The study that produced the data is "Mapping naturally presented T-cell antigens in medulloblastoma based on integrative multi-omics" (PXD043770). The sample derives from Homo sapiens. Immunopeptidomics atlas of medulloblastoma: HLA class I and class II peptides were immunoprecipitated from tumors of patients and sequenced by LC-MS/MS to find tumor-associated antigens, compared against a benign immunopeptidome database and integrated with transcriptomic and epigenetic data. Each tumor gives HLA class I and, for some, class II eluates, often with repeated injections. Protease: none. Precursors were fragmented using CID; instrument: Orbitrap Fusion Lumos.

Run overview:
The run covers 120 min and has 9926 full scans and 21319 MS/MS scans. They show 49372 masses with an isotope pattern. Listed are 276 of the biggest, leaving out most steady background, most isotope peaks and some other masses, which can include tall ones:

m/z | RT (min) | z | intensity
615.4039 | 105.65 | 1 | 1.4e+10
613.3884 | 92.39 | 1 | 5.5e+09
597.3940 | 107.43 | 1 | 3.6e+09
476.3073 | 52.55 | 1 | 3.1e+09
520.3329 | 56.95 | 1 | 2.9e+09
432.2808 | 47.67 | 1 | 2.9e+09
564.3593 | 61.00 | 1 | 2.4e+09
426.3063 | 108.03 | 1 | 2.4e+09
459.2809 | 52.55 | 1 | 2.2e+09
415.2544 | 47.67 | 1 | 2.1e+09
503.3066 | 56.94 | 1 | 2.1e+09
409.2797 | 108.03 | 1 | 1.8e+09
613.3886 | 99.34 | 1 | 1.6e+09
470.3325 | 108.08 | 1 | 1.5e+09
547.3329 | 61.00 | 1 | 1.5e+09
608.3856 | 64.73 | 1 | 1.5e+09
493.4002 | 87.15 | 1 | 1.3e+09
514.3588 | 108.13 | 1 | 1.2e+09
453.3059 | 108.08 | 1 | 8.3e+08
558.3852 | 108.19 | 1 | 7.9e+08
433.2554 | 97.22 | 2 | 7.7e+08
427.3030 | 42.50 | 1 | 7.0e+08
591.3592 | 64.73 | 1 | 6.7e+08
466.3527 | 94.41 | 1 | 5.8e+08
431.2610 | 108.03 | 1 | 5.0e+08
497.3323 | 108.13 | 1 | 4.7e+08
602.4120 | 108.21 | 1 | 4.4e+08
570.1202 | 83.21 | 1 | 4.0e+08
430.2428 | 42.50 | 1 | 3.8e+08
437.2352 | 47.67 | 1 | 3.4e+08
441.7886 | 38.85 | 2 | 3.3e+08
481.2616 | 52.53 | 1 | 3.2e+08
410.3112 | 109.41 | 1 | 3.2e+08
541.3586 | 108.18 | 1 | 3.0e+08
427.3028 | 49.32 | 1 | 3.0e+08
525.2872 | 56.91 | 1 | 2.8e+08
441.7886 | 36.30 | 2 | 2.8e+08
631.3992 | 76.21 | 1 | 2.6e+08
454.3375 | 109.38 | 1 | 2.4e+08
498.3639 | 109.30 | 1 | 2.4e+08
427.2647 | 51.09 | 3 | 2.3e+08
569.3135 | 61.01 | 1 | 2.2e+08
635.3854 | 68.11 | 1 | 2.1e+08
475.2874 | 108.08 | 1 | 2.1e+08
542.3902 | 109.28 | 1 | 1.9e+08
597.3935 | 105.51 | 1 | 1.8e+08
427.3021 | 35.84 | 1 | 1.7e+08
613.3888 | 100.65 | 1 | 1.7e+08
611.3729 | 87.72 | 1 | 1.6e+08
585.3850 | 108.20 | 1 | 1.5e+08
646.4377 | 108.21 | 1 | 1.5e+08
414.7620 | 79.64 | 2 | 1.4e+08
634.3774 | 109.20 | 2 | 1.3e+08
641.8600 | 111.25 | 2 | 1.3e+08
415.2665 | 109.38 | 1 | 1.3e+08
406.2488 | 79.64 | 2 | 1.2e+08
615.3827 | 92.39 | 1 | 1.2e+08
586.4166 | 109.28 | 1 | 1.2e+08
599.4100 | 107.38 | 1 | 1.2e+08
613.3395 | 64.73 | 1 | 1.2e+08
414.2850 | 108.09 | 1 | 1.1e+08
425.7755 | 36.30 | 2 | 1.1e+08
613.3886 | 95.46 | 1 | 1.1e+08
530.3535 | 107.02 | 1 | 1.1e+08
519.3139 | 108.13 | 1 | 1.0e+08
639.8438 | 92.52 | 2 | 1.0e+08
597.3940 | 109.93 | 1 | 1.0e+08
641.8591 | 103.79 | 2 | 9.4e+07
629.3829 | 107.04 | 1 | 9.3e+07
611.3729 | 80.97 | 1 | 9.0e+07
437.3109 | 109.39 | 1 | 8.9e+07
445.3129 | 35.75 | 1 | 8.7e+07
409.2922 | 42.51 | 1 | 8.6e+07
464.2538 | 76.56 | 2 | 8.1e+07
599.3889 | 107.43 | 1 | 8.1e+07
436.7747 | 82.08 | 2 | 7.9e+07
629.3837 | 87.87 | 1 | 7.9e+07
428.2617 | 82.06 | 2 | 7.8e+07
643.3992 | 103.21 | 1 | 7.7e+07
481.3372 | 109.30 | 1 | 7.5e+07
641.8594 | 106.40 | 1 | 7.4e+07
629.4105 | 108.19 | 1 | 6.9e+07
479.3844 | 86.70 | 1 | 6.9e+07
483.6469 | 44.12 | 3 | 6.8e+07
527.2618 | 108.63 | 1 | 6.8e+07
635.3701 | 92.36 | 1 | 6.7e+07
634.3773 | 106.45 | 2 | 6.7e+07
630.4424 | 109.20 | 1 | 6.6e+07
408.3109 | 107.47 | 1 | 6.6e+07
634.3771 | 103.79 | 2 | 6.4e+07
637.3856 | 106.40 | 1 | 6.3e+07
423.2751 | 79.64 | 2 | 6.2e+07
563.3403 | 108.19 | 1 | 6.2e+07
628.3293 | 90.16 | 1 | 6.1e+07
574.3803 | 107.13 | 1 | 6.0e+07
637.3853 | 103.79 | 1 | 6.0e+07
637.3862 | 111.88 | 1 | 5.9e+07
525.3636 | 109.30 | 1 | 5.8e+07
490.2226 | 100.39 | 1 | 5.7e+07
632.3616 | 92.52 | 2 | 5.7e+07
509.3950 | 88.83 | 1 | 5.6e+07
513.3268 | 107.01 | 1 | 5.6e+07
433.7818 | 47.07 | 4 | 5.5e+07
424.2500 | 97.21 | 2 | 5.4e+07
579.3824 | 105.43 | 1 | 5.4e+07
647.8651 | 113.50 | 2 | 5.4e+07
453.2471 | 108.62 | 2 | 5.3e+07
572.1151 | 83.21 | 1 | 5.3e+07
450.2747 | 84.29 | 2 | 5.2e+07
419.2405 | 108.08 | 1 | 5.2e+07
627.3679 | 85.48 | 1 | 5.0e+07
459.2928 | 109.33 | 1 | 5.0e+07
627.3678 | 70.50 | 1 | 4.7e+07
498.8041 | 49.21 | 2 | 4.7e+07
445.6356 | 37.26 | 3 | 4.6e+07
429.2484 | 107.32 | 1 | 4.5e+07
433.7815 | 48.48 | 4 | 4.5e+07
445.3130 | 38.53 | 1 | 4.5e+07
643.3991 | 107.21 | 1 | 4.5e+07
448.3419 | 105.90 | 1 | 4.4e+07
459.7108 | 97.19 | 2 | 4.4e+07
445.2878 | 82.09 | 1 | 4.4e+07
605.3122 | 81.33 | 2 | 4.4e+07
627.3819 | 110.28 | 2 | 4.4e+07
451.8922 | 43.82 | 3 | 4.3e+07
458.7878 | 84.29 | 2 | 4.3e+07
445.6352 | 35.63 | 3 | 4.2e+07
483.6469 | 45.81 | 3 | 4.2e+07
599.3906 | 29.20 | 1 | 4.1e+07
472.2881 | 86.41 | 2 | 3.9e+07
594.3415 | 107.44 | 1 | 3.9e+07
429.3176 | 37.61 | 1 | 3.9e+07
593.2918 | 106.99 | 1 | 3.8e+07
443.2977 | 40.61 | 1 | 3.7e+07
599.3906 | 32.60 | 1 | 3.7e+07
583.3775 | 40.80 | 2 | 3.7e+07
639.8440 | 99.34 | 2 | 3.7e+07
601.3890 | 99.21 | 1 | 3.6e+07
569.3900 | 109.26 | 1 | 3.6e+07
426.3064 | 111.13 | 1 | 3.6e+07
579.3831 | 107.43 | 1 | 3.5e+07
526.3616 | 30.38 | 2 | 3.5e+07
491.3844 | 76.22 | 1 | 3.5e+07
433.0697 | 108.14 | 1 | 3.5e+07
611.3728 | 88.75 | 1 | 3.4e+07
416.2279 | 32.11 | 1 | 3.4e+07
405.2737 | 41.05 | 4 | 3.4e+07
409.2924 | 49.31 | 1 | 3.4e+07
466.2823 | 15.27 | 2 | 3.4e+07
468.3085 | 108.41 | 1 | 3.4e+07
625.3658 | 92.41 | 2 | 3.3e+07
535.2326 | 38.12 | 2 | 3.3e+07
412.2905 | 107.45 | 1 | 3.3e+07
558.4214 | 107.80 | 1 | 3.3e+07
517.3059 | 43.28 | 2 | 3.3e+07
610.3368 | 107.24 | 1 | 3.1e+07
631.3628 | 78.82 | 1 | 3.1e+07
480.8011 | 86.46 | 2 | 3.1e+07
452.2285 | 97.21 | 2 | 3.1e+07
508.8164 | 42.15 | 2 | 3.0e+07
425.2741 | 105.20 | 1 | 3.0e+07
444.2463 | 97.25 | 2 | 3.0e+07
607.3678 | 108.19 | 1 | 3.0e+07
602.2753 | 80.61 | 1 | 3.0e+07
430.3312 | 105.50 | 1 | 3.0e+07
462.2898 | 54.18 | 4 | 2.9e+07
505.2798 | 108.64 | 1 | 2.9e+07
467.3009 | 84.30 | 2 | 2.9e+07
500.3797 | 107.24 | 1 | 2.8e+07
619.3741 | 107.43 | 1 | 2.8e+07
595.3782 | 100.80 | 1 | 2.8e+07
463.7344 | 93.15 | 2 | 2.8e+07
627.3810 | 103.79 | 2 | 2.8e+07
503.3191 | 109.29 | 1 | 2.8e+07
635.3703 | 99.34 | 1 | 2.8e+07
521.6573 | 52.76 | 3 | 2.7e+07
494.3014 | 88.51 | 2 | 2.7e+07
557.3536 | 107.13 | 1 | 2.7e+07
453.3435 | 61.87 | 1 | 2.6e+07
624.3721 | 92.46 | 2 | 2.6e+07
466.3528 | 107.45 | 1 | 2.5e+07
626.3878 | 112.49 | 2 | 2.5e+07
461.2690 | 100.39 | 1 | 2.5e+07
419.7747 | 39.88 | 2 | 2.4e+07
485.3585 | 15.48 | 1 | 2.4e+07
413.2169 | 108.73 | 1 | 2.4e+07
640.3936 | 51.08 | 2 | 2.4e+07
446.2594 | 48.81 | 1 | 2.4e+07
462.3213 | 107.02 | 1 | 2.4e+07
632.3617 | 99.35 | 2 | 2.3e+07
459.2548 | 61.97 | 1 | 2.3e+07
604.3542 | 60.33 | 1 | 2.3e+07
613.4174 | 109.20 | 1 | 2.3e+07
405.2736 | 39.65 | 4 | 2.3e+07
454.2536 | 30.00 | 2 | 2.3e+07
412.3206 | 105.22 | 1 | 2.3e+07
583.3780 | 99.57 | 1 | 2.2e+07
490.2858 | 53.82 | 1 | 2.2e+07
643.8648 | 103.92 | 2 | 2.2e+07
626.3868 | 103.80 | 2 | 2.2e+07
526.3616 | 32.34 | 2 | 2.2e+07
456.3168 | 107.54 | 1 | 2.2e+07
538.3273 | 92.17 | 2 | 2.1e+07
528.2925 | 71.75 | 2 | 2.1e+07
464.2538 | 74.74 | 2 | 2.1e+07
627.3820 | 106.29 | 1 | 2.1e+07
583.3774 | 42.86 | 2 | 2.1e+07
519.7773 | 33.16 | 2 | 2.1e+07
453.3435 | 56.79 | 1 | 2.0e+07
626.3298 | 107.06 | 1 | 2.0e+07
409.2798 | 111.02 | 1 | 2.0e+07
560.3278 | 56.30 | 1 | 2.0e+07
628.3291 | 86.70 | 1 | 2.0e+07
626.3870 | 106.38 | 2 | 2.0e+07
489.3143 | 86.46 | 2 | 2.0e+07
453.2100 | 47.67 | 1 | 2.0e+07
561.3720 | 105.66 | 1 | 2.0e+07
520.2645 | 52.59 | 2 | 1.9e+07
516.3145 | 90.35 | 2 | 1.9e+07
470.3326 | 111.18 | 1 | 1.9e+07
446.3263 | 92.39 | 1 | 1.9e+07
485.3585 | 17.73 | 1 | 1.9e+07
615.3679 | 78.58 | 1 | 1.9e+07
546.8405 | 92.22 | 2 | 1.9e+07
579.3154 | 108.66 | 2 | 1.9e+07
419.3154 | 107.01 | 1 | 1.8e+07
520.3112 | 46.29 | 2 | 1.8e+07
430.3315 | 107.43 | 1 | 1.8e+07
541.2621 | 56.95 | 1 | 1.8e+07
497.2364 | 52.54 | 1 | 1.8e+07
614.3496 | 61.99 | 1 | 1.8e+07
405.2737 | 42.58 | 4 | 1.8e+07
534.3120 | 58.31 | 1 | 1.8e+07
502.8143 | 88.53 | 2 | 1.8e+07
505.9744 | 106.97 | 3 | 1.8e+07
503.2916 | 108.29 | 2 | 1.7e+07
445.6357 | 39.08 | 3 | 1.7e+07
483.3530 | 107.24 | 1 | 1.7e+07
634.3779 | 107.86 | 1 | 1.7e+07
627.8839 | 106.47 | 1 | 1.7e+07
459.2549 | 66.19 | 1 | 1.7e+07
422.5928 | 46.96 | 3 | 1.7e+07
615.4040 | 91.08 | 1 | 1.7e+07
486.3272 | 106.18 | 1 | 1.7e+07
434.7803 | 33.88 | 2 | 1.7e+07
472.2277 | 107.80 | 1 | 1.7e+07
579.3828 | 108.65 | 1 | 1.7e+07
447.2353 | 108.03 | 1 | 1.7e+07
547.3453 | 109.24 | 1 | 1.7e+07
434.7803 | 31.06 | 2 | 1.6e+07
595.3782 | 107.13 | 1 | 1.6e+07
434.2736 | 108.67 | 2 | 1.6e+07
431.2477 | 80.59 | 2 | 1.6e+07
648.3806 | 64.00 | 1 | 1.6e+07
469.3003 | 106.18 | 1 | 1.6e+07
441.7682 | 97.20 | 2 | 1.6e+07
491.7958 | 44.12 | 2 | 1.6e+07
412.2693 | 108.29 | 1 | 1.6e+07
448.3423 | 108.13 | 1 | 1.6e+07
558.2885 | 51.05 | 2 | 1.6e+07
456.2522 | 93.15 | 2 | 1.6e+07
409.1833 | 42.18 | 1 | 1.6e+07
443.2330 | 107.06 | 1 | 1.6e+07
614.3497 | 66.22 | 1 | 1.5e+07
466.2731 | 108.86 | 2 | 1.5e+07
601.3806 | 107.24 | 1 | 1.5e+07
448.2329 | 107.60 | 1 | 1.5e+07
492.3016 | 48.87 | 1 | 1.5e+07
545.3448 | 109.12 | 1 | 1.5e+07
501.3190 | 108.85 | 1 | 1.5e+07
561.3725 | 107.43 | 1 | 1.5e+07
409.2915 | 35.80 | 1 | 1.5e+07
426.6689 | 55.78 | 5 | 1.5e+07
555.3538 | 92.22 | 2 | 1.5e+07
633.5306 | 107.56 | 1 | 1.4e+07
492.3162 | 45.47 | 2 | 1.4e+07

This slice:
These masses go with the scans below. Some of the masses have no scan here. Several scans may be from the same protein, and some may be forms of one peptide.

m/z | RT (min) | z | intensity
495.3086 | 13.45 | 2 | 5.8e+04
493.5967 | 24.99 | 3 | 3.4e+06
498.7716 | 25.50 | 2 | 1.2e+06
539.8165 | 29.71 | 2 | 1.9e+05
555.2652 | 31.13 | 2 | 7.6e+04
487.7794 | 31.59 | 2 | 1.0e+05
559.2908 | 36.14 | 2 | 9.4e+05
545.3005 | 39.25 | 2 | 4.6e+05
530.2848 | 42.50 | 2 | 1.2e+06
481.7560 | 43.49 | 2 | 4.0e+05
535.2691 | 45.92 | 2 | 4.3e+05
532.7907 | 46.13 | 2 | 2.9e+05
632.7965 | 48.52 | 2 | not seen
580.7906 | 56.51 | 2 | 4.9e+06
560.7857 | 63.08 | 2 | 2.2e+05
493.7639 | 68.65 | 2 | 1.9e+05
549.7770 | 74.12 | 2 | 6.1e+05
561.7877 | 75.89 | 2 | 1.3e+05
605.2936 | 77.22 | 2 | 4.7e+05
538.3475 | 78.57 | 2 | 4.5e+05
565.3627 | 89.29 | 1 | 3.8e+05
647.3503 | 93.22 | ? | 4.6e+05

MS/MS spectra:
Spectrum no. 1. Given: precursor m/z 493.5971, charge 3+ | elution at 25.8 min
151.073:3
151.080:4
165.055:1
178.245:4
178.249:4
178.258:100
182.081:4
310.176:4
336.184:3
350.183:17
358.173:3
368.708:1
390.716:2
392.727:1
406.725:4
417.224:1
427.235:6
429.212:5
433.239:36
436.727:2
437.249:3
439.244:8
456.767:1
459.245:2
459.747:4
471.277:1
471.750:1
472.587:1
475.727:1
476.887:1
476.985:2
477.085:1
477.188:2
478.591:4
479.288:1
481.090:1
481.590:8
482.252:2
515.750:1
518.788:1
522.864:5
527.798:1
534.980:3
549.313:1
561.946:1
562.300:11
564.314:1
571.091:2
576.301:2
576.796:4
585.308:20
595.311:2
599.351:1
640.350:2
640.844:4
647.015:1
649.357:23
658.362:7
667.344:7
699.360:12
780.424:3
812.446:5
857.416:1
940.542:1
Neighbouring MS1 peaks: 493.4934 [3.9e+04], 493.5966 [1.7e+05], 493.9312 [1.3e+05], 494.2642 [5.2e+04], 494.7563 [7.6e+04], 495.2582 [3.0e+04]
Proposed peptides:
1. RLYEHIKNDKY (99%)
Assignments: {"182.08": "y(1)", "310.18": "y(2)", "350.18": "b(5)(2+)", "358.17": "KND internal", "390.72": "y(6)(2+)", "406.73": "b(6)(2+)", "459.25": "y(7)(2+)", "518.79": "b(8)-H2O(2+)", "527.80": "b(8)(2+)", "562.30": "b(4)", "576.30": "b(9)-H2O(2+)", "576.80": "b(9)-NH3(2+)", "585.31": "b(9)(2+)", "640.35": "b(10)-H2O(2+)", "640.84": "b(10)-NH3(2+)", "649.36": "b(10)(2+)", "667.34": "y(5)", "699.36": "b(5)", "780.42": "y(6)", "812.45": "b(6)", "940.54": "b(7)"}

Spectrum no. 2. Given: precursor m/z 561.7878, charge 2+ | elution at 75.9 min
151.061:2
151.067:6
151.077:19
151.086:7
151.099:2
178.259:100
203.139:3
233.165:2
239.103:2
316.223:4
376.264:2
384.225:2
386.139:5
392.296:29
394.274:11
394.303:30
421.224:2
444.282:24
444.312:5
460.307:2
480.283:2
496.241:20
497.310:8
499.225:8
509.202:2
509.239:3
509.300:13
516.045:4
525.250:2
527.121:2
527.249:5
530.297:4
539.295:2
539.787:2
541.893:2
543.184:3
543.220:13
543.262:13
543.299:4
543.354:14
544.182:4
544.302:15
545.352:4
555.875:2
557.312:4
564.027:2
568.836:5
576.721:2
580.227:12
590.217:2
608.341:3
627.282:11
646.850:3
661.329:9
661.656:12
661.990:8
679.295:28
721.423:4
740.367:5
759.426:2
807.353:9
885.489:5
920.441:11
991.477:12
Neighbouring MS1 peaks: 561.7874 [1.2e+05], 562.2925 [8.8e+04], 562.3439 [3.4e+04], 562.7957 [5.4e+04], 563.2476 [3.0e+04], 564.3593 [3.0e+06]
Proposed peptides:
1. SEFSEVQIAL (99%)
Assignments: {"203.14": "y(2)", "316.22": "y(3)", "444.28": "y(4)", "543.35": "y(5)", "580.23": "b(5)", "679.30": "b(6)", "759.43": "y(7)", "807.35": "b(7)", "920.44": "b(8)", "991.48": "b(9)"}

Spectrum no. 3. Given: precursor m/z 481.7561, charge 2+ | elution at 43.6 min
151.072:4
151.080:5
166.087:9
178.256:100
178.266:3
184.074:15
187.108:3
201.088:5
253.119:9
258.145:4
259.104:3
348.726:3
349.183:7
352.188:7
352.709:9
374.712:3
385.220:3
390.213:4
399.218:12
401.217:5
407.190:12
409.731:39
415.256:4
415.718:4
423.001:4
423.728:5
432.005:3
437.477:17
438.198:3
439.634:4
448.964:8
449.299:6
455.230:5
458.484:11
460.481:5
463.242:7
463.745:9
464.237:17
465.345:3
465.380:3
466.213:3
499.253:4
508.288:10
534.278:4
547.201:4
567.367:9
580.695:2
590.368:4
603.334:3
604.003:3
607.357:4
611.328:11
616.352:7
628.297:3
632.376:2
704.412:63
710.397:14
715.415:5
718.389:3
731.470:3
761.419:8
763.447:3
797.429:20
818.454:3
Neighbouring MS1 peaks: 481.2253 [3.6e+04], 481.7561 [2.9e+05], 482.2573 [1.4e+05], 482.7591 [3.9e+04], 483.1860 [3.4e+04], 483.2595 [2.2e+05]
Proposed peptides:
1. GSNPVRVSF (99%)
Assignments: {"166.09": "y(1)", "253.12": "y(2)", "259.10": "b(3)", "352.19": "y(3)", "352.71": "y(6)(2+)", "390.21": "b(8)-H2O(2+)", "399.22": "b(8)(2+)", "401.22": "y(7)-NH3(2+)", "409.73": "y(7)(2+)", "438.20": "b(5)-NH3", "455.23": "b(5)", "508.29": "y(4)", "607.36": "y(5)", "611.33": "b(6)", "704.41": "y(6)", "710.40": "b(7)", "797.43": "b(8)", "818.45": "y(7)"}

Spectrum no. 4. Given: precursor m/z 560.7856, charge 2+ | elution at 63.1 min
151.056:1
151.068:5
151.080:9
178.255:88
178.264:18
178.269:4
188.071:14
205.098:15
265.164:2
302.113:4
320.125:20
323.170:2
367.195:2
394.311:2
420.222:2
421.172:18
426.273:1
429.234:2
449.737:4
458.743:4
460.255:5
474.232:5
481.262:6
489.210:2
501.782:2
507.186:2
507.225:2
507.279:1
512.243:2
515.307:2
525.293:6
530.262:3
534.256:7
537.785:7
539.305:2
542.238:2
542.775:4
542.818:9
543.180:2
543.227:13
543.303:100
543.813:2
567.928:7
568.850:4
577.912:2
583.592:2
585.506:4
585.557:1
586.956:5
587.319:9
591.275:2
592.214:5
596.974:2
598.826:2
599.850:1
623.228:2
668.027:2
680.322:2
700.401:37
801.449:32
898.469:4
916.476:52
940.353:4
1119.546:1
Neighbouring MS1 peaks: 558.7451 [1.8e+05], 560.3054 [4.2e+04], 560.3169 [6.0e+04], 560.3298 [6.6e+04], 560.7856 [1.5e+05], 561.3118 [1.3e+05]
Proposed peptides:
1. RTTDLLTDW (99%)
Assignments: {"205.10": "y(1)", "302.11": "y(2)-H2O", "320.13": "y(2)", "421.17": "y(3)", "449.74": "b(8)-H2O(2+)", "458.74": "b(8)(2+)", "474.23": "b(4)", "534.26": "y(4)", "587.32": "b(5)", "700.40": "b(6)", "801.45": "b(7)", "898.47": "b(8)-H2O", "916.48": "b(8)"}

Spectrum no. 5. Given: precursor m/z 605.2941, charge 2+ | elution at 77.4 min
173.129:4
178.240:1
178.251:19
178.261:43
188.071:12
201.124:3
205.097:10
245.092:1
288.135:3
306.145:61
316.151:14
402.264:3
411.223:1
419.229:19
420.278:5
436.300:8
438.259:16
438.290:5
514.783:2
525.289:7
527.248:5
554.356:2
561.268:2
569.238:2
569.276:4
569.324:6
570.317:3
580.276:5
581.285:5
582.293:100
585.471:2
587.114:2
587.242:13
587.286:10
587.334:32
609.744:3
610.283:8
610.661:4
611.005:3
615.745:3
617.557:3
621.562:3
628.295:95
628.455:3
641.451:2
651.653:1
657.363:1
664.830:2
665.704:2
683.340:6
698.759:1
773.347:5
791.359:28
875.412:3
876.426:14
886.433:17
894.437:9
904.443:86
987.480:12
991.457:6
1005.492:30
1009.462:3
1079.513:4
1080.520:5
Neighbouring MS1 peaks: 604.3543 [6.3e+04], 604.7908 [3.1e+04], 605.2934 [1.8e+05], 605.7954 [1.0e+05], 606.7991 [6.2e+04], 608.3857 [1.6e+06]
Proposed peptides:
1. SIDPNTYITW (99%)
Assignments: {"173.13": "a(2)", "201.12": "b(2)", "205.10": "y(1)", "288.14": "y(2)-H2O", "306.15": "y(2)", "316.15": "b(3)", "419.23": "y(3)", "527.25": "b(5)", "582.29": "y(4)", "610.28": "b(6)-H2O", "628.30": "b(6)", "683.34": "y(5)", "773.35": "b(7)-H2O", "791.36": "b(7)", "876.43": "y(7)-H2O", "886.43": "b(8)-H2O", "894.44": "y(7)", "904.44": "b(8)", "987.48": "b(9)-H2O", "991.46": "y(8)-H2O", "1005.49": "b(9)", "1009.46": "y(8)"}

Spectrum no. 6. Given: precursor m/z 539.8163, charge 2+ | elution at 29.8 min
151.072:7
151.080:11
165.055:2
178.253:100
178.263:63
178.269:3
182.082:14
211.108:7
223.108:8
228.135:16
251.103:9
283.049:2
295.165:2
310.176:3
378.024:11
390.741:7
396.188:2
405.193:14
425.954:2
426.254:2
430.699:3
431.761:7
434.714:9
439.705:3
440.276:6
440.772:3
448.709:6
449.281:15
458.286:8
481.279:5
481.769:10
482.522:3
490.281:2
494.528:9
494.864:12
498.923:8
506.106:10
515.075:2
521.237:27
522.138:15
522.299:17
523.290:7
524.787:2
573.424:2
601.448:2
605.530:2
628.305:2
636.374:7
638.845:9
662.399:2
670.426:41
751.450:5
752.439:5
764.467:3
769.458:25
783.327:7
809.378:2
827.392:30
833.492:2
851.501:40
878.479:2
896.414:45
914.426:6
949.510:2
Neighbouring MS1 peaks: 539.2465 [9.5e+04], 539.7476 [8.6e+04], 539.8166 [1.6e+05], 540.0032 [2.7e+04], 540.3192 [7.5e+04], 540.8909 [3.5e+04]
Proposed peptides:
1. VQSKVNLKY (99%)
Assignments: {"182.08": "y(1)", "211.11": "b(2)-NH3", "228.14": "b(2)", "310.18": "y(2)", "426.25": "y(7)(2+)", "440.28": "b(8)-H2O(2+)", "440.77": "b(8)-NH3(2+)", "449.28": "b(8)(2+)", "481.28": "y(8)-H2O(2+)", "481.77": "y(8)-NH3(2+)", "490.28": "y(8)(2+)", "636.37": "y(5)", "751.45": "b(7)-H2O", "752.44": "b(7)-NH3", "764.47": "y(6)", "769.46": "b(7)", "833.49": "y(7)-H2O", "851.50": "y(7)"}
Another precursor seems to contribute: YSSSRSDLY, 2+, precursor 539.25. Ions: b(2) 251.10, y(2) 295.17, b(7) 783.33, y(7) 827.39, b(8) 896.41, y(8) 914.43

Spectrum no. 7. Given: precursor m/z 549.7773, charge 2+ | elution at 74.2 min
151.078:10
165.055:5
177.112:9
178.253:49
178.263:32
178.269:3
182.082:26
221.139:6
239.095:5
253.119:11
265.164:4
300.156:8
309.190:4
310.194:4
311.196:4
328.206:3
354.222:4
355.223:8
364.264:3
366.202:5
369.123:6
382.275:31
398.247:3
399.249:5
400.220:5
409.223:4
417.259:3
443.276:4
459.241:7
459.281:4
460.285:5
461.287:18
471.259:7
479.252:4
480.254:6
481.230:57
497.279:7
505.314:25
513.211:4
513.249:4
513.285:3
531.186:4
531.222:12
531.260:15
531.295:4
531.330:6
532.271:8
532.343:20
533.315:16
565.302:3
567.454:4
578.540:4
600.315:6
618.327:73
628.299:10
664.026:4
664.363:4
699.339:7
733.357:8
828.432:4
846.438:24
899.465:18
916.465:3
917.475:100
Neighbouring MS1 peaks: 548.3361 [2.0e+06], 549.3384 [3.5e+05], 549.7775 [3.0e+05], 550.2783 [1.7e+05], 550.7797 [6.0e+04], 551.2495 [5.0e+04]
Proposed peptides:
1. TIGQAFDLAY (95%)
Assignments: {"182.08": "y(1)", "253.12": "y(2)", "300.16": "DLA internal", "366.20": "y(3)", "400.22": "b(4)", "471.26": "b(5)", "481.23": "y(4)", "600.32": "b(6)-H2O", "618.33": "b(6)", "628.30": "y(5)", "699.34": "y(6)", "733.36": "b(7)", "828.43": "b(8)-H2O", "846.44": "b(8)", "899.47": "b(9)-H2O", "917.48": "b(9)"}

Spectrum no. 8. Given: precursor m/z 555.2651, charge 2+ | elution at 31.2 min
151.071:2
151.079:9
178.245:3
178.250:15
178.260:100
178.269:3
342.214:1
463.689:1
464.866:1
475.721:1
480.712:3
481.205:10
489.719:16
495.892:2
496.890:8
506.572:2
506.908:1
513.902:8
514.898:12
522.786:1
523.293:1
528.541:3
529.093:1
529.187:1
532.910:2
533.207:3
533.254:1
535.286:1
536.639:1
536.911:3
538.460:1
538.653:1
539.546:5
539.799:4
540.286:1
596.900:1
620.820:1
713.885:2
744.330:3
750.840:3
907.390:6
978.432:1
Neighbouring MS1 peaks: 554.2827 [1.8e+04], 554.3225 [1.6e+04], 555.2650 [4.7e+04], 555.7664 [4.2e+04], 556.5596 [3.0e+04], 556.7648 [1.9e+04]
Proposed peptides:
1. SERENQYAL (90%)
Assignments: {"480.71": "b(8)-H2O(2+)", "481.21": "b(8)-NH3(2+)", "489.72": "b(8)(2+)", "744.33": "b(6)", "907.39": "b(7)", "978.43": "b(8)"}

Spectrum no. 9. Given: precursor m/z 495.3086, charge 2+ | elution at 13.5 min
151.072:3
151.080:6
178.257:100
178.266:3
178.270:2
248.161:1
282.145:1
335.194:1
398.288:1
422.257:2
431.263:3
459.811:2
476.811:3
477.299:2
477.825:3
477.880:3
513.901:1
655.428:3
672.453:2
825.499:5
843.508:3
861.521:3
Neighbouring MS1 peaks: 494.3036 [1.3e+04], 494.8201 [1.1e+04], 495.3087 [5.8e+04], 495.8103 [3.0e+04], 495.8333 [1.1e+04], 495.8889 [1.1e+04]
Proposed peptides:
1. KLRASVSTK (99%)
Assignments: {"248.16": "y(2)", "335.19": "y(3)", "398.29": "b(3)", "422.26": "b(8)(2+)", "431.26": "y(8)(2+)", "655.43": "b(6)", "825.50": "b(8)-H2O", "843.51": "b(8)", "861.52": "y(8)"}

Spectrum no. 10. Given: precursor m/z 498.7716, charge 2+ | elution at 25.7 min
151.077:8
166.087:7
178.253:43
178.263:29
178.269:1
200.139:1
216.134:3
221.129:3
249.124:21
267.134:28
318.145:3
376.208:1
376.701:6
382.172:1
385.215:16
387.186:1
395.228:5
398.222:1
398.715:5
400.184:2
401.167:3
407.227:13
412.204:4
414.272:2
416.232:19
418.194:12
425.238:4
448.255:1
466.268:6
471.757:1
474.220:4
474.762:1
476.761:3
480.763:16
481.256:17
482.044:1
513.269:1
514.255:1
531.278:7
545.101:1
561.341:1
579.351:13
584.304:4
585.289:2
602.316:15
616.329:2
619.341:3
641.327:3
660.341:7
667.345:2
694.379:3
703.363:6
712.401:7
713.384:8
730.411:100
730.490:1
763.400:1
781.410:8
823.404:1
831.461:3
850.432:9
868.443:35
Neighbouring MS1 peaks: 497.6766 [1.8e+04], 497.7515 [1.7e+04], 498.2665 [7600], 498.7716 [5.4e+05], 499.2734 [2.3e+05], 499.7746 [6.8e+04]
Proposed peptides:
1. KSSDIAKTF (99%)
Assignments: {"166.09": "y(1)", "200.14": "AK internal", "216.13": "b(2)", "249.12": "y(2)-H2O", "267.13": "y(2)", "387.19": "SDIA internal", "395.23": "y(3)", "400.18": "b(4)-H2O", "401.17": "b(4)-NH3", "407.23": "b(8)-H2O(2+)", "414.27": "IAKT internal", "416.23": "b(8)(2+)", "418.19": "b(4)", "448.26": "y(4)-H2O", "466.27": "y(4)", "513.27": "b(5)-H2O", "514.26": "b(5)-NH3", "531.28": "b(5)", "561.34": "y(5)-H2O", "579.35": "y(5)", "584.30": "b(6)-H2O", "585.29": "b(6)-NH3", "602.32": "b(6)", "694.38": "y(6)", "712.40": "b(7)-H2O", "713.38": "b(7)-NH3", "730.41": "b(7)", "763.40": "y(7)-H2O", "781.41": "y(7)", "831.46": "b(8)", "850.43": "y(8)-H2O", "868.44": "y(8)"}

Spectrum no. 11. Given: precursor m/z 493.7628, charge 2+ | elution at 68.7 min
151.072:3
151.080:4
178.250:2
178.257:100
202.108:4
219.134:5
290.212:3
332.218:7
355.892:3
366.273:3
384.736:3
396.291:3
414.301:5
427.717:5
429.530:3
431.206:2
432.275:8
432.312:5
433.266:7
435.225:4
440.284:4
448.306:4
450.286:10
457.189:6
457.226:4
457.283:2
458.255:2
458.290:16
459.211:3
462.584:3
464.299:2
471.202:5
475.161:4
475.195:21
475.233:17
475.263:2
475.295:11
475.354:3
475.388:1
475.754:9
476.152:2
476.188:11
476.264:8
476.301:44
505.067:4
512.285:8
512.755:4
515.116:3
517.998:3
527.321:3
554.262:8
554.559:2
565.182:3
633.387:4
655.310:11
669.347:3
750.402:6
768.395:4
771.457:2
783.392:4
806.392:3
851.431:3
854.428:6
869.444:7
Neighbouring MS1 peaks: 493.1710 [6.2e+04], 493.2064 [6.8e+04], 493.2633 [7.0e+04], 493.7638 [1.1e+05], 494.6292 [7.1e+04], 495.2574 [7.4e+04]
Proposed peptides:
1. FAYTATLTV (90%)
Assignments: {"219.13": "y(2)", "332.22": "y(3)", "433.27": "y(4)", "554.26": "b(5)", "655.31": "b(6)", "750.40": "y(7)-H2O", "768.40": "b(7)", "851.43": "b(8)-H2O", "869.44": "b(8)"}
Another precursor seems to contribute: TEIDPINAL, 2+, precursor 493.26. Ions: b(4) 459.21, y(5) 527.32, b(6) 669.35, b(7) 783.39, b(8) 854.43

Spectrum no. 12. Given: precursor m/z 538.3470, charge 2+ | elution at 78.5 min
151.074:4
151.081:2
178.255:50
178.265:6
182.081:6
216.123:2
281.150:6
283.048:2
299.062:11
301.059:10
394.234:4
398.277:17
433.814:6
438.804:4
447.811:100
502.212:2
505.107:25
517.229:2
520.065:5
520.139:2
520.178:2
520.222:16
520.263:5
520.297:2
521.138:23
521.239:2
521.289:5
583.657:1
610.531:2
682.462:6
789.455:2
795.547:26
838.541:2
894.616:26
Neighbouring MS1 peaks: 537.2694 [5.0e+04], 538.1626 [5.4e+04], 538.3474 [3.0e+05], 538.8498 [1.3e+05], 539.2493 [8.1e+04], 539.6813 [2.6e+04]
Proposed peptides:
1. RLLSLVLVY (90%)
Assignments: {"182.08": "y(1)", "281.15": "y(2)", "394.23": "y(3)", "398.28": "b(7)(2+)", "438.80": "b(8)-H2O(2+)", "447.81": "b(8)(2+)", "682.46": "b(6)", "795.55": "b(7)", "894.62": "b(8)"}

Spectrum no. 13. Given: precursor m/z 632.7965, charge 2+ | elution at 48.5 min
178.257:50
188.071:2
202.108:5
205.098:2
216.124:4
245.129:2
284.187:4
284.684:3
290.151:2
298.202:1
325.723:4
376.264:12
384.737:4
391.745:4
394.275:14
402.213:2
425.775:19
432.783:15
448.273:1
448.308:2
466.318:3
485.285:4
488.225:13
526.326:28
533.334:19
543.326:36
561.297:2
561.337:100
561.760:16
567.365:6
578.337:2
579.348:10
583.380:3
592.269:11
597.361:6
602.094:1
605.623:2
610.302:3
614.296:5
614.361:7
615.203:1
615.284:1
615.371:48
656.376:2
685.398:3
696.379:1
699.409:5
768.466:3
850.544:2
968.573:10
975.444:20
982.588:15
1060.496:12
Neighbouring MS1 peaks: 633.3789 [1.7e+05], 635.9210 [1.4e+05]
Proposed peptides:
1. AAFPAEKESEW (90%)
Assignments: {"205.10": "y(1)", "290.15": "b(3)", "488.23": "y(8)(2+)", "561.76": "y(9)(2+)", "975.44": "y(8)", "1060.50": "b(10)"}

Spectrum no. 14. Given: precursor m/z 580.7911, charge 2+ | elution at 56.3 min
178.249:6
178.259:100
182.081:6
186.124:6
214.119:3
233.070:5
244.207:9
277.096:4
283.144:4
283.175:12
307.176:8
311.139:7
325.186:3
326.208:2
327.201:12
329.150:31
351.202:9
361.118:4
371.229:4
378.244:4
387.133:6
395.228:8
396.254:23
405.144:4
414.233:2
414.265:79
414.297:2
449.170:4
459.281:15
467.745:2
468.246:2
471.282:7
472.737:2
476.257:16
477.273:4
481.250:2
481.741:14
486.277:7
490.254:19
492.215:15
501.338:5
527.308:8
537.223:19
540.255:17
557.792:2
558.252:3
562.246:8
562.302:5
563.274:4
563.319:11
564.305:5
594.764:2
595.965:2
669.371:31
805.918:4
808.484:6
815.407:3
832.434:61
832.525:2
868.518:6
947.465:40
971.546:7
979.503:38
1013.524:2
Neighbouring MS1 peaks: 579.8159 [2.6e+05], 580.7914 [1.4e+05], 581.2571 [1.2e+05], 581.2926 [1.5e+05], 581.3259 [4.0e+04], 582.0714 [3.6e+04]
Proposed peptides:
1. NVGRELYFY (99%)
Assignments: {"182.08": "y(1)", "186.12": "a(2)", "214.12": "b(2)", "311.14": "y(2)-H2O", "329.15": "y(2)", "481.25": "b(8)-H2O(2+)", "481.74": "b(8)-NH3(2+)", "490.25": "b(8)(2+)", "492.22": "y(3)", "562.30": "RELY internal", "669.37": "b(6)", "815.41": "b(7)-NH3", "832.43": "b(7)", "947.47": "y(7)", "979.50": "b(8)"}

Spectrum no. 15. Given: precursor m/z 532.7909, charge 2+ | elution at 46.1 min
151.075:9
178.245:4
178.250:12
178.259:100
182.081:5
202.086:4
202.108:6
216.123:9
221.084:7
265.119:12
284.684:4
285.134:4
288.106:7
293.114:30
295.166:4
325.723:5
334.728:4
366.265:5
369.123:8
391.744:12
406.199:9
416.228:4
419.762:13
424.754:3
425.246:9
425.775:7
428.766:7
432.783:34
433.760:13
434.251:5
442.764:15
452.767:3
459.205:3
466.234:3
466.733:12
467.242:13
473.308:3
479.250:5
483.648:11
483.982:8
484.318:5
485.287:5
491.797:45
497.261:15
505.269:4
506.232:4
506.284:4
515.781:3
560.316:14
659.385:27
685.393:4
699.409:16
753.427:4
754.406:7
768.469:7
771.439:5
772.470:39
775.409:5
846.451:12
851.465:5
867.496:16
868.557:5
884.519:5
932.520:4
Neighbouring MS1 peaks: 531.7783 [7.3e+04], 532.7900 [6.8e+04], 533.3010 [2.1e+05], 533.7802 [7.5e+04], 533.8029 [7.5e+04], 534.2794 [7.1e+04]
Proposed peptides:
1. YEIVNRASL (99%)
Assignments: {"265.12": "a(2)", "293.11": "b(2)", "406.20": "b(3)", "467.24": "b(8)(2+)", "505.27": "b(4)", "560.32": "y(5)", "659.39": "y(6)", "772.47": "y(7)", "775.41": "b(6)", "846.45": "b(7)"}

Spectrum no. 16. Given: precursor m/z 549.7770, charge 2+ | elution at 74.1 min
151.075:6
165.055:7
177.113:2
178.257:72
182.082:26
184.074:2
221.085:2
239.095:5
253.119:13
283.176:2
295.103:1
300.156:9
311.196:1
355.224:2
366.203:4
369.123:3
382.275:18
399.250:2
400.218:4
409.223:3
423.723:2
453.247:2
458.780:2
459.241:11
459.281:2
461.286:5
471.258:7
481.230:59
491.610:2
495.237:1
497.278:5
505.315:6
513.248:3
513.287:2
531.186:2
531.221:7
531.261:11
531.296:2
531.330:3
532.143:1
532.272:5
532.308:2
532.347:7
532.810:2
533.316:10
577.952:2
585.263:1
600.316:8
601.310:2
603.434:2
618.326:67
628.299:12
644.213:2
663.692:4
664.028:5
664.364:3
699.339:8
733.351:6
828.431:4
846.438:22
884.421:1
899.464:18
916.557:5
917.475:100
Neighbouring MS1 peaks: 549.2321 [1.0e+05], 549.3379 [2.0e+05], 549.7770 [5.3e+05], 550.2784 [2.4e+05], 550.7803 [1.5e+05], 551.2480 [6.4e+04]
Same precursor as scan 7 and at about the same time. Recurring here: scan 7's b(8), b(9), y(1), y(2), y(3), y(4), y(5) and y(6).
Proposed peptides:
1. TIGQAFDLAY (98%)
Assignments: {"182.08": "y(1)", "253.12": "y(2)", "300.16": "DLA internal", "366.20": "y(3)", "400.22": "b(4)", "453.25": "b(5)-H2O", "471.26": "b(5)", "481.23": "y(4)", "600.32": "b(6)-H2O", "618.33": "b(6)", "628.30": "y(5)", "699.34": "y(6)", "733.35": "b(7)", "828.43": "b(8)-H2O", "846.44": "b(8)", "884.42": "y(8)", "899.46": "b(9)-H2O", "917.48": "b(9)"}

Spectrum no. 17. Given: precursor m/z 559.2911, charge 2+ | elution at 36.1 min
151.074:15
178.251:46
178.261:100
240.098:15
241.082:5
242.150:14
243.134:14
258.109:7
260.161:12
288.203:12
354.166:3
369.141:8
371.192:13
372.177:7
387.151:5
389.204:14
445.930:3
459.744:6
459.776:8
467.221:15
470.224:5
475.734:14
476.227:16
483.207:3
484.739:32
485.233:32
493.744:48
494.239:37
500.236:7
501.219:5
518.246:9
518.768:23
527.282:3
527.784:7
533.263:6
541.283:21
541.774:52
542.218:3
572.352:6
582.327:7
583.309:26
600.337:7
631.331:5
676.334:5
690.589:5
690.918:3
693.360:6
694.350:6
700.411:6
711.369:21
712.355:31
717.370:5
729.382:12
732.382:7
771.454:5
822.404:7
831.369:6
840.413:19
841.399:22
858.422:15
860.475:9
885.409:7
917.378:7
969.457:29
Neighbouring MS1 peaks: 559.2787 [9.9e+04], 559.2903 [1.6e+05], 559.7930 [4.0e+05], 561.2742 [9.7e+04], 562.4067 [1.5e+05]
Proposed peptides:
1. QEKTIEEQL (99%)
Assignments: {"240.10": "b(2)-H2O", "241.08": "b(2)-NH3", "242.15": "y(2)-H2O", "243.13": "y(2)-NH3", "258.11": "b(2)", "260.16": "y(2)", "369.14": "EEQ-H2O internal", "371.19": "y(3)-H2O", "372.18": "y(3)-NH3", "387.15": "EEQ internal", "389.20": "y(3)", "470.22": "b(4)-NH3", "484.74": "b(8)-H2O(2+)", "485.23": "b(8)-NH3(2+)", "493.74": "b(8)(2+)", "500.24": "y(4)-H2O", "501.22": "y(4)-NH3", "518.25": "y(4)", "582.33": "b(5)-H2O", "583.31": "b(5)-NH3", "600.34": "b(5)", "631.33": "y(5)", "711.37": "b(6)-H2O", "712.36": "b(6)-NH3", "729.38": "b(6)", "732.38": "y(6)", "840.41": "b(7)-H2O", "841.40": "b(7)-NH3", "858.42": "b(7)", "860.48": "y(7)", "969.46": "b(8)-NH3"}

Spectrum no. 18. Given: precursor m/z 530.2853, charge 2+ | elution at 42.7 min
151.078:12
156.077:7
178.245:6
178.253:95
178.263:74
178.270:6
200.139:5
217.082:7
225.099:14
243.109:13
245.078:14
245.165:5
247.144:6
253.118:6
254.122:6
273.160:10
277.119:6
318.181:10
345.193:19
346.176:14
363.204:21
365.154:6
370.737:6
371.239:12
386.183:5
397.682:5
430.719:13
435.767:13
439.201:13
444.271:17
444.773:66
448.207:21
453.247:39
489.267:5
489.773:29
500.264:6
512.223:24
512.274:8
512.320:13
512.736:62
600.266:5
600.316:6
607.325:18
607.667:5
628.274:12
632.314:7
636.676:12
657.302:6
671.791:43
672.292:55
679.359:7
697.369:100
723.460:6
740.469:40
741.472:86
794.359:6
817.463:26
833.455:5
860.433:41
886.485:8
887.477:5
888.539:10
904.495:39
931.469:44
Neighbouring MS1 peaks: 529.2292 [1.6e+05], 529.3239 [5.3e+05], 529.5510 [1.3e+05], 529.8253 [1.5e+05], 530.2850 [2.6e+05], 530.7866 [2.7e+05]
Proposed peptides:
1. KAYPFPLSH (99%)
Assignments: {"156.08": "y(1)", "200.14": "b(2)", "225.10": "y(2)-H2O", "243.11": "y(2)", "345.19": "b(3)-H2O", "346.18": "b(3)-NH3", "363.20": "b(3)", "430.72": "y(7)(2+)", "453.25": "y(4)", "600.32": "y(5)", "607.33": "b(5)", "679.36": "y(6)-H2O", "697.37": "y(6)", "817.46": "b(7)", "860.43": "y(7)", "886.49": "b(8)-H2O", "904.50": "b(8)", "931.47": "y(8)"}

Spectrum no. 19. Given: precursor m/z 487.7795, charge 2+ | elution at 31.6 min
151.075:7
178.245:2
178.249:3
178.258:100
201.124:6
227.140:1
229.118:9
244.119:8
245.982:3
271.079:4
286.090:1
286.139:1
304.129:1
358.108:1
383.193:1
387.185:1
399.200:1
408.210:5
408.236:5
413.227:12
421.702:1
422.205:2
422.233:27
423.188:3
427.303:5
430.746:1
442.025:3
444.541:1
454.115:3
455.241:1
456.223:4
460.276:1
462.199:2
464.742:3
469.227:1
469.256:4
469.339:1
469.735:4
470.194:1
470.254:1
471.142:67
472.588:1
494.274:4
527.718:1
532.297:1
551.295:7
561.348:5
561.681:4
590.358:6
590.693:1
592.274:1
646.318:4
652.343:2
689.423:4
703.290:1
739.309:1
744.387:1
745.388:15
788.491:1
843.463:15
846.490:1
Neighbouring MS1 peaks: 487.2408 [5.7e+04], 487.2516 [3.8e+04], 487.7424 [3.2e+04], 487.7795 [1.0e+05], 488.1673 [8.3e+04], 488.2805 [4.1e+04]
Proposed peptides:
1. GEVTKQTVL (98%)
Assignments: {"286.14": "b(3)", "387.19": "b(4)", "413.23": "b(8)-H2O(2+)", "422.23": "b(8)(2+)", "460.28": "y(4)", "689.42": "y(6)", "744.39": "b(7)", "788.49": "y(7)", "843.46": "b(8)"}

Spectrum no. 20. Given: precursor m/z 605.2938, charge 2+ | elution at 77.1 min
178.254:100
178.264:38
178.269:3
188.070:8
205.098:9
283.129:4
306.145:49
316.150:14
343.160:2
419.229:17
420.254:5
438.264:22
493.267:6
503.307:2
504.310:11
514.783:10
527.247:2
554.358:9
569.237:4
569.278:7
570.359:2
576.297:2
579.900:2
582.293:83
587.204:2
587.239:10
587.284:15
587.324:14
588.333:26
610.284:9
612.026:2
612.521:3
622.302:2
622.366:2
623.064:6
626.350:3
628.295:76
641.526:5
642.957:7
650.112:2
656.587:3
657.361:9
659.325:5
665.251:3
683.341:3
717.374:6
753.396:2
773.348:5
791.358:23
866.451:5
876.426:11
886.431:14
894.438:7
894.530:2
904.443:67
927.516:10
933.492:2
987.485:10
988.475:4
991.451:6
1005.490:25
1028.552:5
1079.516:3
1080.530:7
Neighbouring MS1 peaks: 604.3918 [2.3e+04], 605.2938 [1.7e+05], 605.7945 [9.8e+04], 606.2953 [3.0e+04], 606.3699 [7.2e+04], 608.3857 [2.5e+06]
Same precursor as scan 5 and at about the same time. The peaks in common include scan 5's b(8), b(9), y(1), y(2), y(3), y(4), y(5) and y(7).
Proposed peptides:
1. SIDPNTYITW (99%)
Assignments: {"205.10": "y(1)", "306.15": "y(2)", "316.15": "b(3)", "419.23": "y(3)", "527.25": "b(5)", "582.29": "y(4)", "610.28": "b(6)-H2O", "628.30": "b(6)", "683.34": "y(5)", "773.35": "b(7)-H2O", "791.36": "b(7)", "876.43": "y(7)-H2O", "886.43": "b(8)-H2O", "894.44": "y(7)", "904.44": "b(8)", "987.49": "b(9)-H2O", "991.45": "y(8)-H2O", "1005.49": "b(9)"}

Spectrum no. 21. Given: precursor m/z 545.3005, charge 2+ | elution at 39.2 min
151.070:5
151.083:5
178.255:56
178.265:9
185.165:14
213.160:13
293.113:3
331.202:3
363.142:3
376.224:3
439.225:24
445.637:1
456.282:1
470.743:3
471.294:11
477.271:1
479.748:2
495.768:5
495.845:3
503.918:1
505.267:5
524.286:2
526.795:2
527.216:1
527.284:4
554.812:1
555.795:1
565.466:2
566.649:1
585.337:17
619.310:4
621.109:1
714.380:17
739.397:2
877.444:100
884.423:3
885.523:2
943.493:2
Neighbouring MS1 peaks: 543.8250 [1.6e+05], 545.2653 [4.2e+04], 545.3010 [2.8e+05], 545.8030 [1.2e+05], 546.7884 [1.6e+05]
Proposed peptides:
1. VLYENPNLK (99%)
Assignments: {"185.17": "a(2)", "213.16": "b(2)", "293.11": "YE internal", "376.22": "b(3)", "439.23": "y(7)(2+)", "471.29": "y(4)", "477.27": "a(4)", "495.77": "y(8)(2+)", "505.27": "b(4)", "585.34": "y(5)", "619.31": "b(5)", "714.38": "y(6)", "877.44": "y(7)", "943.49": "b(8)"}

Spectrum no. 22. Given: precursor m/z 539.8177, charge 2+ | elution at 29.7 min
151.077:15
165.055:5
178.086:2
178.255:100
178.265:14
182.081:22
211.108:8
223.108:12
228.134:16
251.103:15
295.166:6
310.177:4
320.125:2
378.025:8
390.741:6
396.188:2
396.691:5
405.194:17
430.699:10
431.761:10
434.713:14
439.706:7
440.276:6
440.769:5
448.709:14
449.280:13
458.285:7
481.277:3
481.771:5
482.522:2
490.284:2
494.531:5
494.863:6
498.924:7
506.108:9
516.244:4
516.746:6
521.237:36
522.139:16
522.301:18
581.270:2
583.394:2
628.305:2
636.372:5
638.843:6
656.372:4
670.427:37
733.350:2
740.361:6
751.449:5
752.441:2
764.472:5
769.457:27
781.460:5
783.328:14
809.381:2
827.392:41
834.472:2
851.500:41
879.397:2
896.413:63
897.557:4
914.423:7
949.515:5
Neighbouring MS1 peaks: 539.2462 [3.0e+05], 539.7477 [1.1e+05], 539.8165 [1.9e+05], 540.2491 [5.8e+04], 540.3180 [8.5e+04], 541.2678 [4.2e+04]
Same precursor as scan 6 and at about the same time. Shared peaks include that scan's b(7), b(8)(2+), y(1), y(2), y(5), y(6), y(7) and y(8)(2+).
Proposed peptides:
1. VQSKVNLKY (99%)
Assignments: {"182.08": "y(1)", "211.11": "b(2)-NH3", "228.13": "b(2)", "310.18": "y(2)", "440.28": "b(8)-H2O(2+)", "440.77": "b(8)-NH3(2+)", "449.28": "b(8)(2+)", "481.28": "y(8)-H2O(2+)", "481.77": "y(8)-NH3(2+)", "490.28": "y(8)(2+)", "636.37": "y(5)", "656.37": "b(6)", "751.45": "b(7)-H2O", "764.47": "y(6)", "769.46": "b(7)", "834.47": "y(7)-NH3", "851.50": "y(7)", "897.56": "b(8)"}
Another precursor seems to contribute: YSSSRSDLY, 2+, precursor 539.25. Ions: b(2) 251.10, y(2) 295.17, b(5) 581.27, y(6) 740.36, b(7) 783.33, y(7) 827.39, b(8) 896.41, y(8) 914.42

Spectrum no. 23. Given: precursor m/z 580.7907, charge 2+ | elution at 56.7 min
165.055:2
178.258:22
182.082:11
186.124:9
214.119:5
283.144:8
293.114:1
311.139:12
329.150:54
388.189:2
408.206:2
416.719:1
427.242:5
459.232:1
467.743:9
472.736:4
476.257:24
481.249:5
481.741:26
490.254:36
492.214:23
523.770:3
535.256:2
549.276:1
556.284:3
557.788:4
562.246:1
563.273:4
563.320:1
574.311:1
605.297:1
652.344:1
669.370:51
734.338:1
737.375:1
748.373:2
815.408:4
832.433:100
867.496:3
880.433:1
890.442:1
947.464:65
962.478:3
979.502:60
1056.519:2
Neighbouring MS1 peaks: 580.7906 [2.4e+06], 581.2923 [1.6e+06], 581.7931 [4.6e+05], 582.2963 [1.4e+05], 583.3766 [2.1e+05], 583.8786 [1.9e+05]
The same precursor as scan 14 and at about the same time. Shared peaks include that scan's b(6), b(7), b(8), b(8)(2+), y(1), y(2), y(3) and y(7).
Proposed peptides:
1. NVGRELYFY (99%)
Assignments: {"182.08": "y(1)", "186.12": "a(2)", "214.12": "b(2)", "311.14": "y(2)-H2O", "329.15": "y(2)", "408.21": "b(7)-NH3(2+)", "416.72": "b(7)(2+)", "427.24": "b(4)", "481.25": "b(8)-H2O(2+)", "481.74": "b(8)-NH3(2+)", "490.25": "b(8)(2+)", "492.21": "y(3)", "523.77": "y(8)(2+)", "556.28": "b(5)", "605.30": "y(4)", "652.34": "b(6)-NH3", "669.37": "b(6)", "734.34": "y(5)", "815.41": "b(7)-NH3", "832.43": "b(7)", "890.44": "y(6)", "947.46": "y(7)", "962.48": "b(8)-NH3", "979.50": "b(8)"}

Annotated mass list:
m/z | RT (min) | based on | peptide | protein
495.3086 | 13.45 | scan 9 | KLRASVSTK | MIA3
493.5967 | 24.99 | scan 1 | RLYEHIKNDKY | MARCHF6
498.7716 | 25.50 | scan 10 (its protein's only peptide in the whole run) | KSSDIAKTF | PLS3 (rests on one peptide)
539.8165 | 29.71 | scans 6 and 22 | VQSKVNLKY | DYNC1H1
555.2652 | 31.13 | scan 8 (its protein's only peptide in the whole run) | SERENQYAL | LAMA4 (rests on one peptide)
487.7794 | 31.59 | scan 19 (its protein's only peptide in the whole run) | GEVTKQTVL | GON4L (rests on one peptide)
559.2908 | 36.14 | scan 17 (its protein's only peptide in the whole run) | QEKTIEEQL | PALM2AKAP2 (rests on one peptide)
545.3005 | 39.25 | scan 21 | VLYENPNLK | DYNC1H1
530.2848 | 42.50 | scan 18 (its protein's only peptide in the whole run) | KAYPFPLSH | ZNF302 (rests on one peptide)
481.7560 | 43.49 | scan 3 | GSNPVRVSF | WDR20
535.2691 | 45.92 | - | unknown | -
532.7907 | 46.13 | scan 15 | YEIVNRASL | DYNC1H1
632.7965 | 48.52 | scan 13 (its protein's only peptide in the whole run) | AAFPAEKESEW | CPPED1 (rests on one peptide)
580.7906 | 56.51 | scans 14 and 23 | NVGRELYFY | WDR20
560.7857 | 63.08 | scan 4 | RTTDLLTDW | DYNC1H1
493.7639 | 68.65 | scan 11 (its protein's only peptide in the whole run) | FAYTATLTV | ZBTB7A (rests on one peptide)
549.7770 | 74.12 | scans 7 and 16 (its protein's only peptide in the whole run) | TIGQAFDLAY | GULP1 (rests on one peptide)
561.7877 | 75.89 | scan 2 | SEFSEVQIAL | MIA3
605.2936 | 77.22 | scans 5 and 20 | SIDPNTYITW | DYNC1H1
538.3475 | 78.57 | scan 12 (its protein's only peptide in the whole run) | RLLSLVLVY | NEMP2 (rests on one peptide)
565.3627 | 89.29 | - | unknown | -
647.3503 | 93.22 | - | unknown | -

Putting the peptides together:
- Scans 2 and 9: 2 peptides of Transport and Golgi organization protein 1 homolog (MIA3, Q5JRA6). These scans cover residues 1323-1332 and 1477-1485 of its 1907 residues.
- Scans 3, 14 and 23: 2 peptides of WD repeat-containing protein 20 (WDR20, Q8TBZ3). These scans cover residues 44-52 and 68-76 of its 569 residues.
- Scans 4, 5, 6, 15, 20, 21 and 22: 5 peptides of Cytoplasmic dynein 1 heavy chain 1 (DYNC1H1, Q14204). These scans cover residues 1112-1120, 1253-1261, 1732-1741, 3379-3387 and 3839-3847 of its 4646 residues.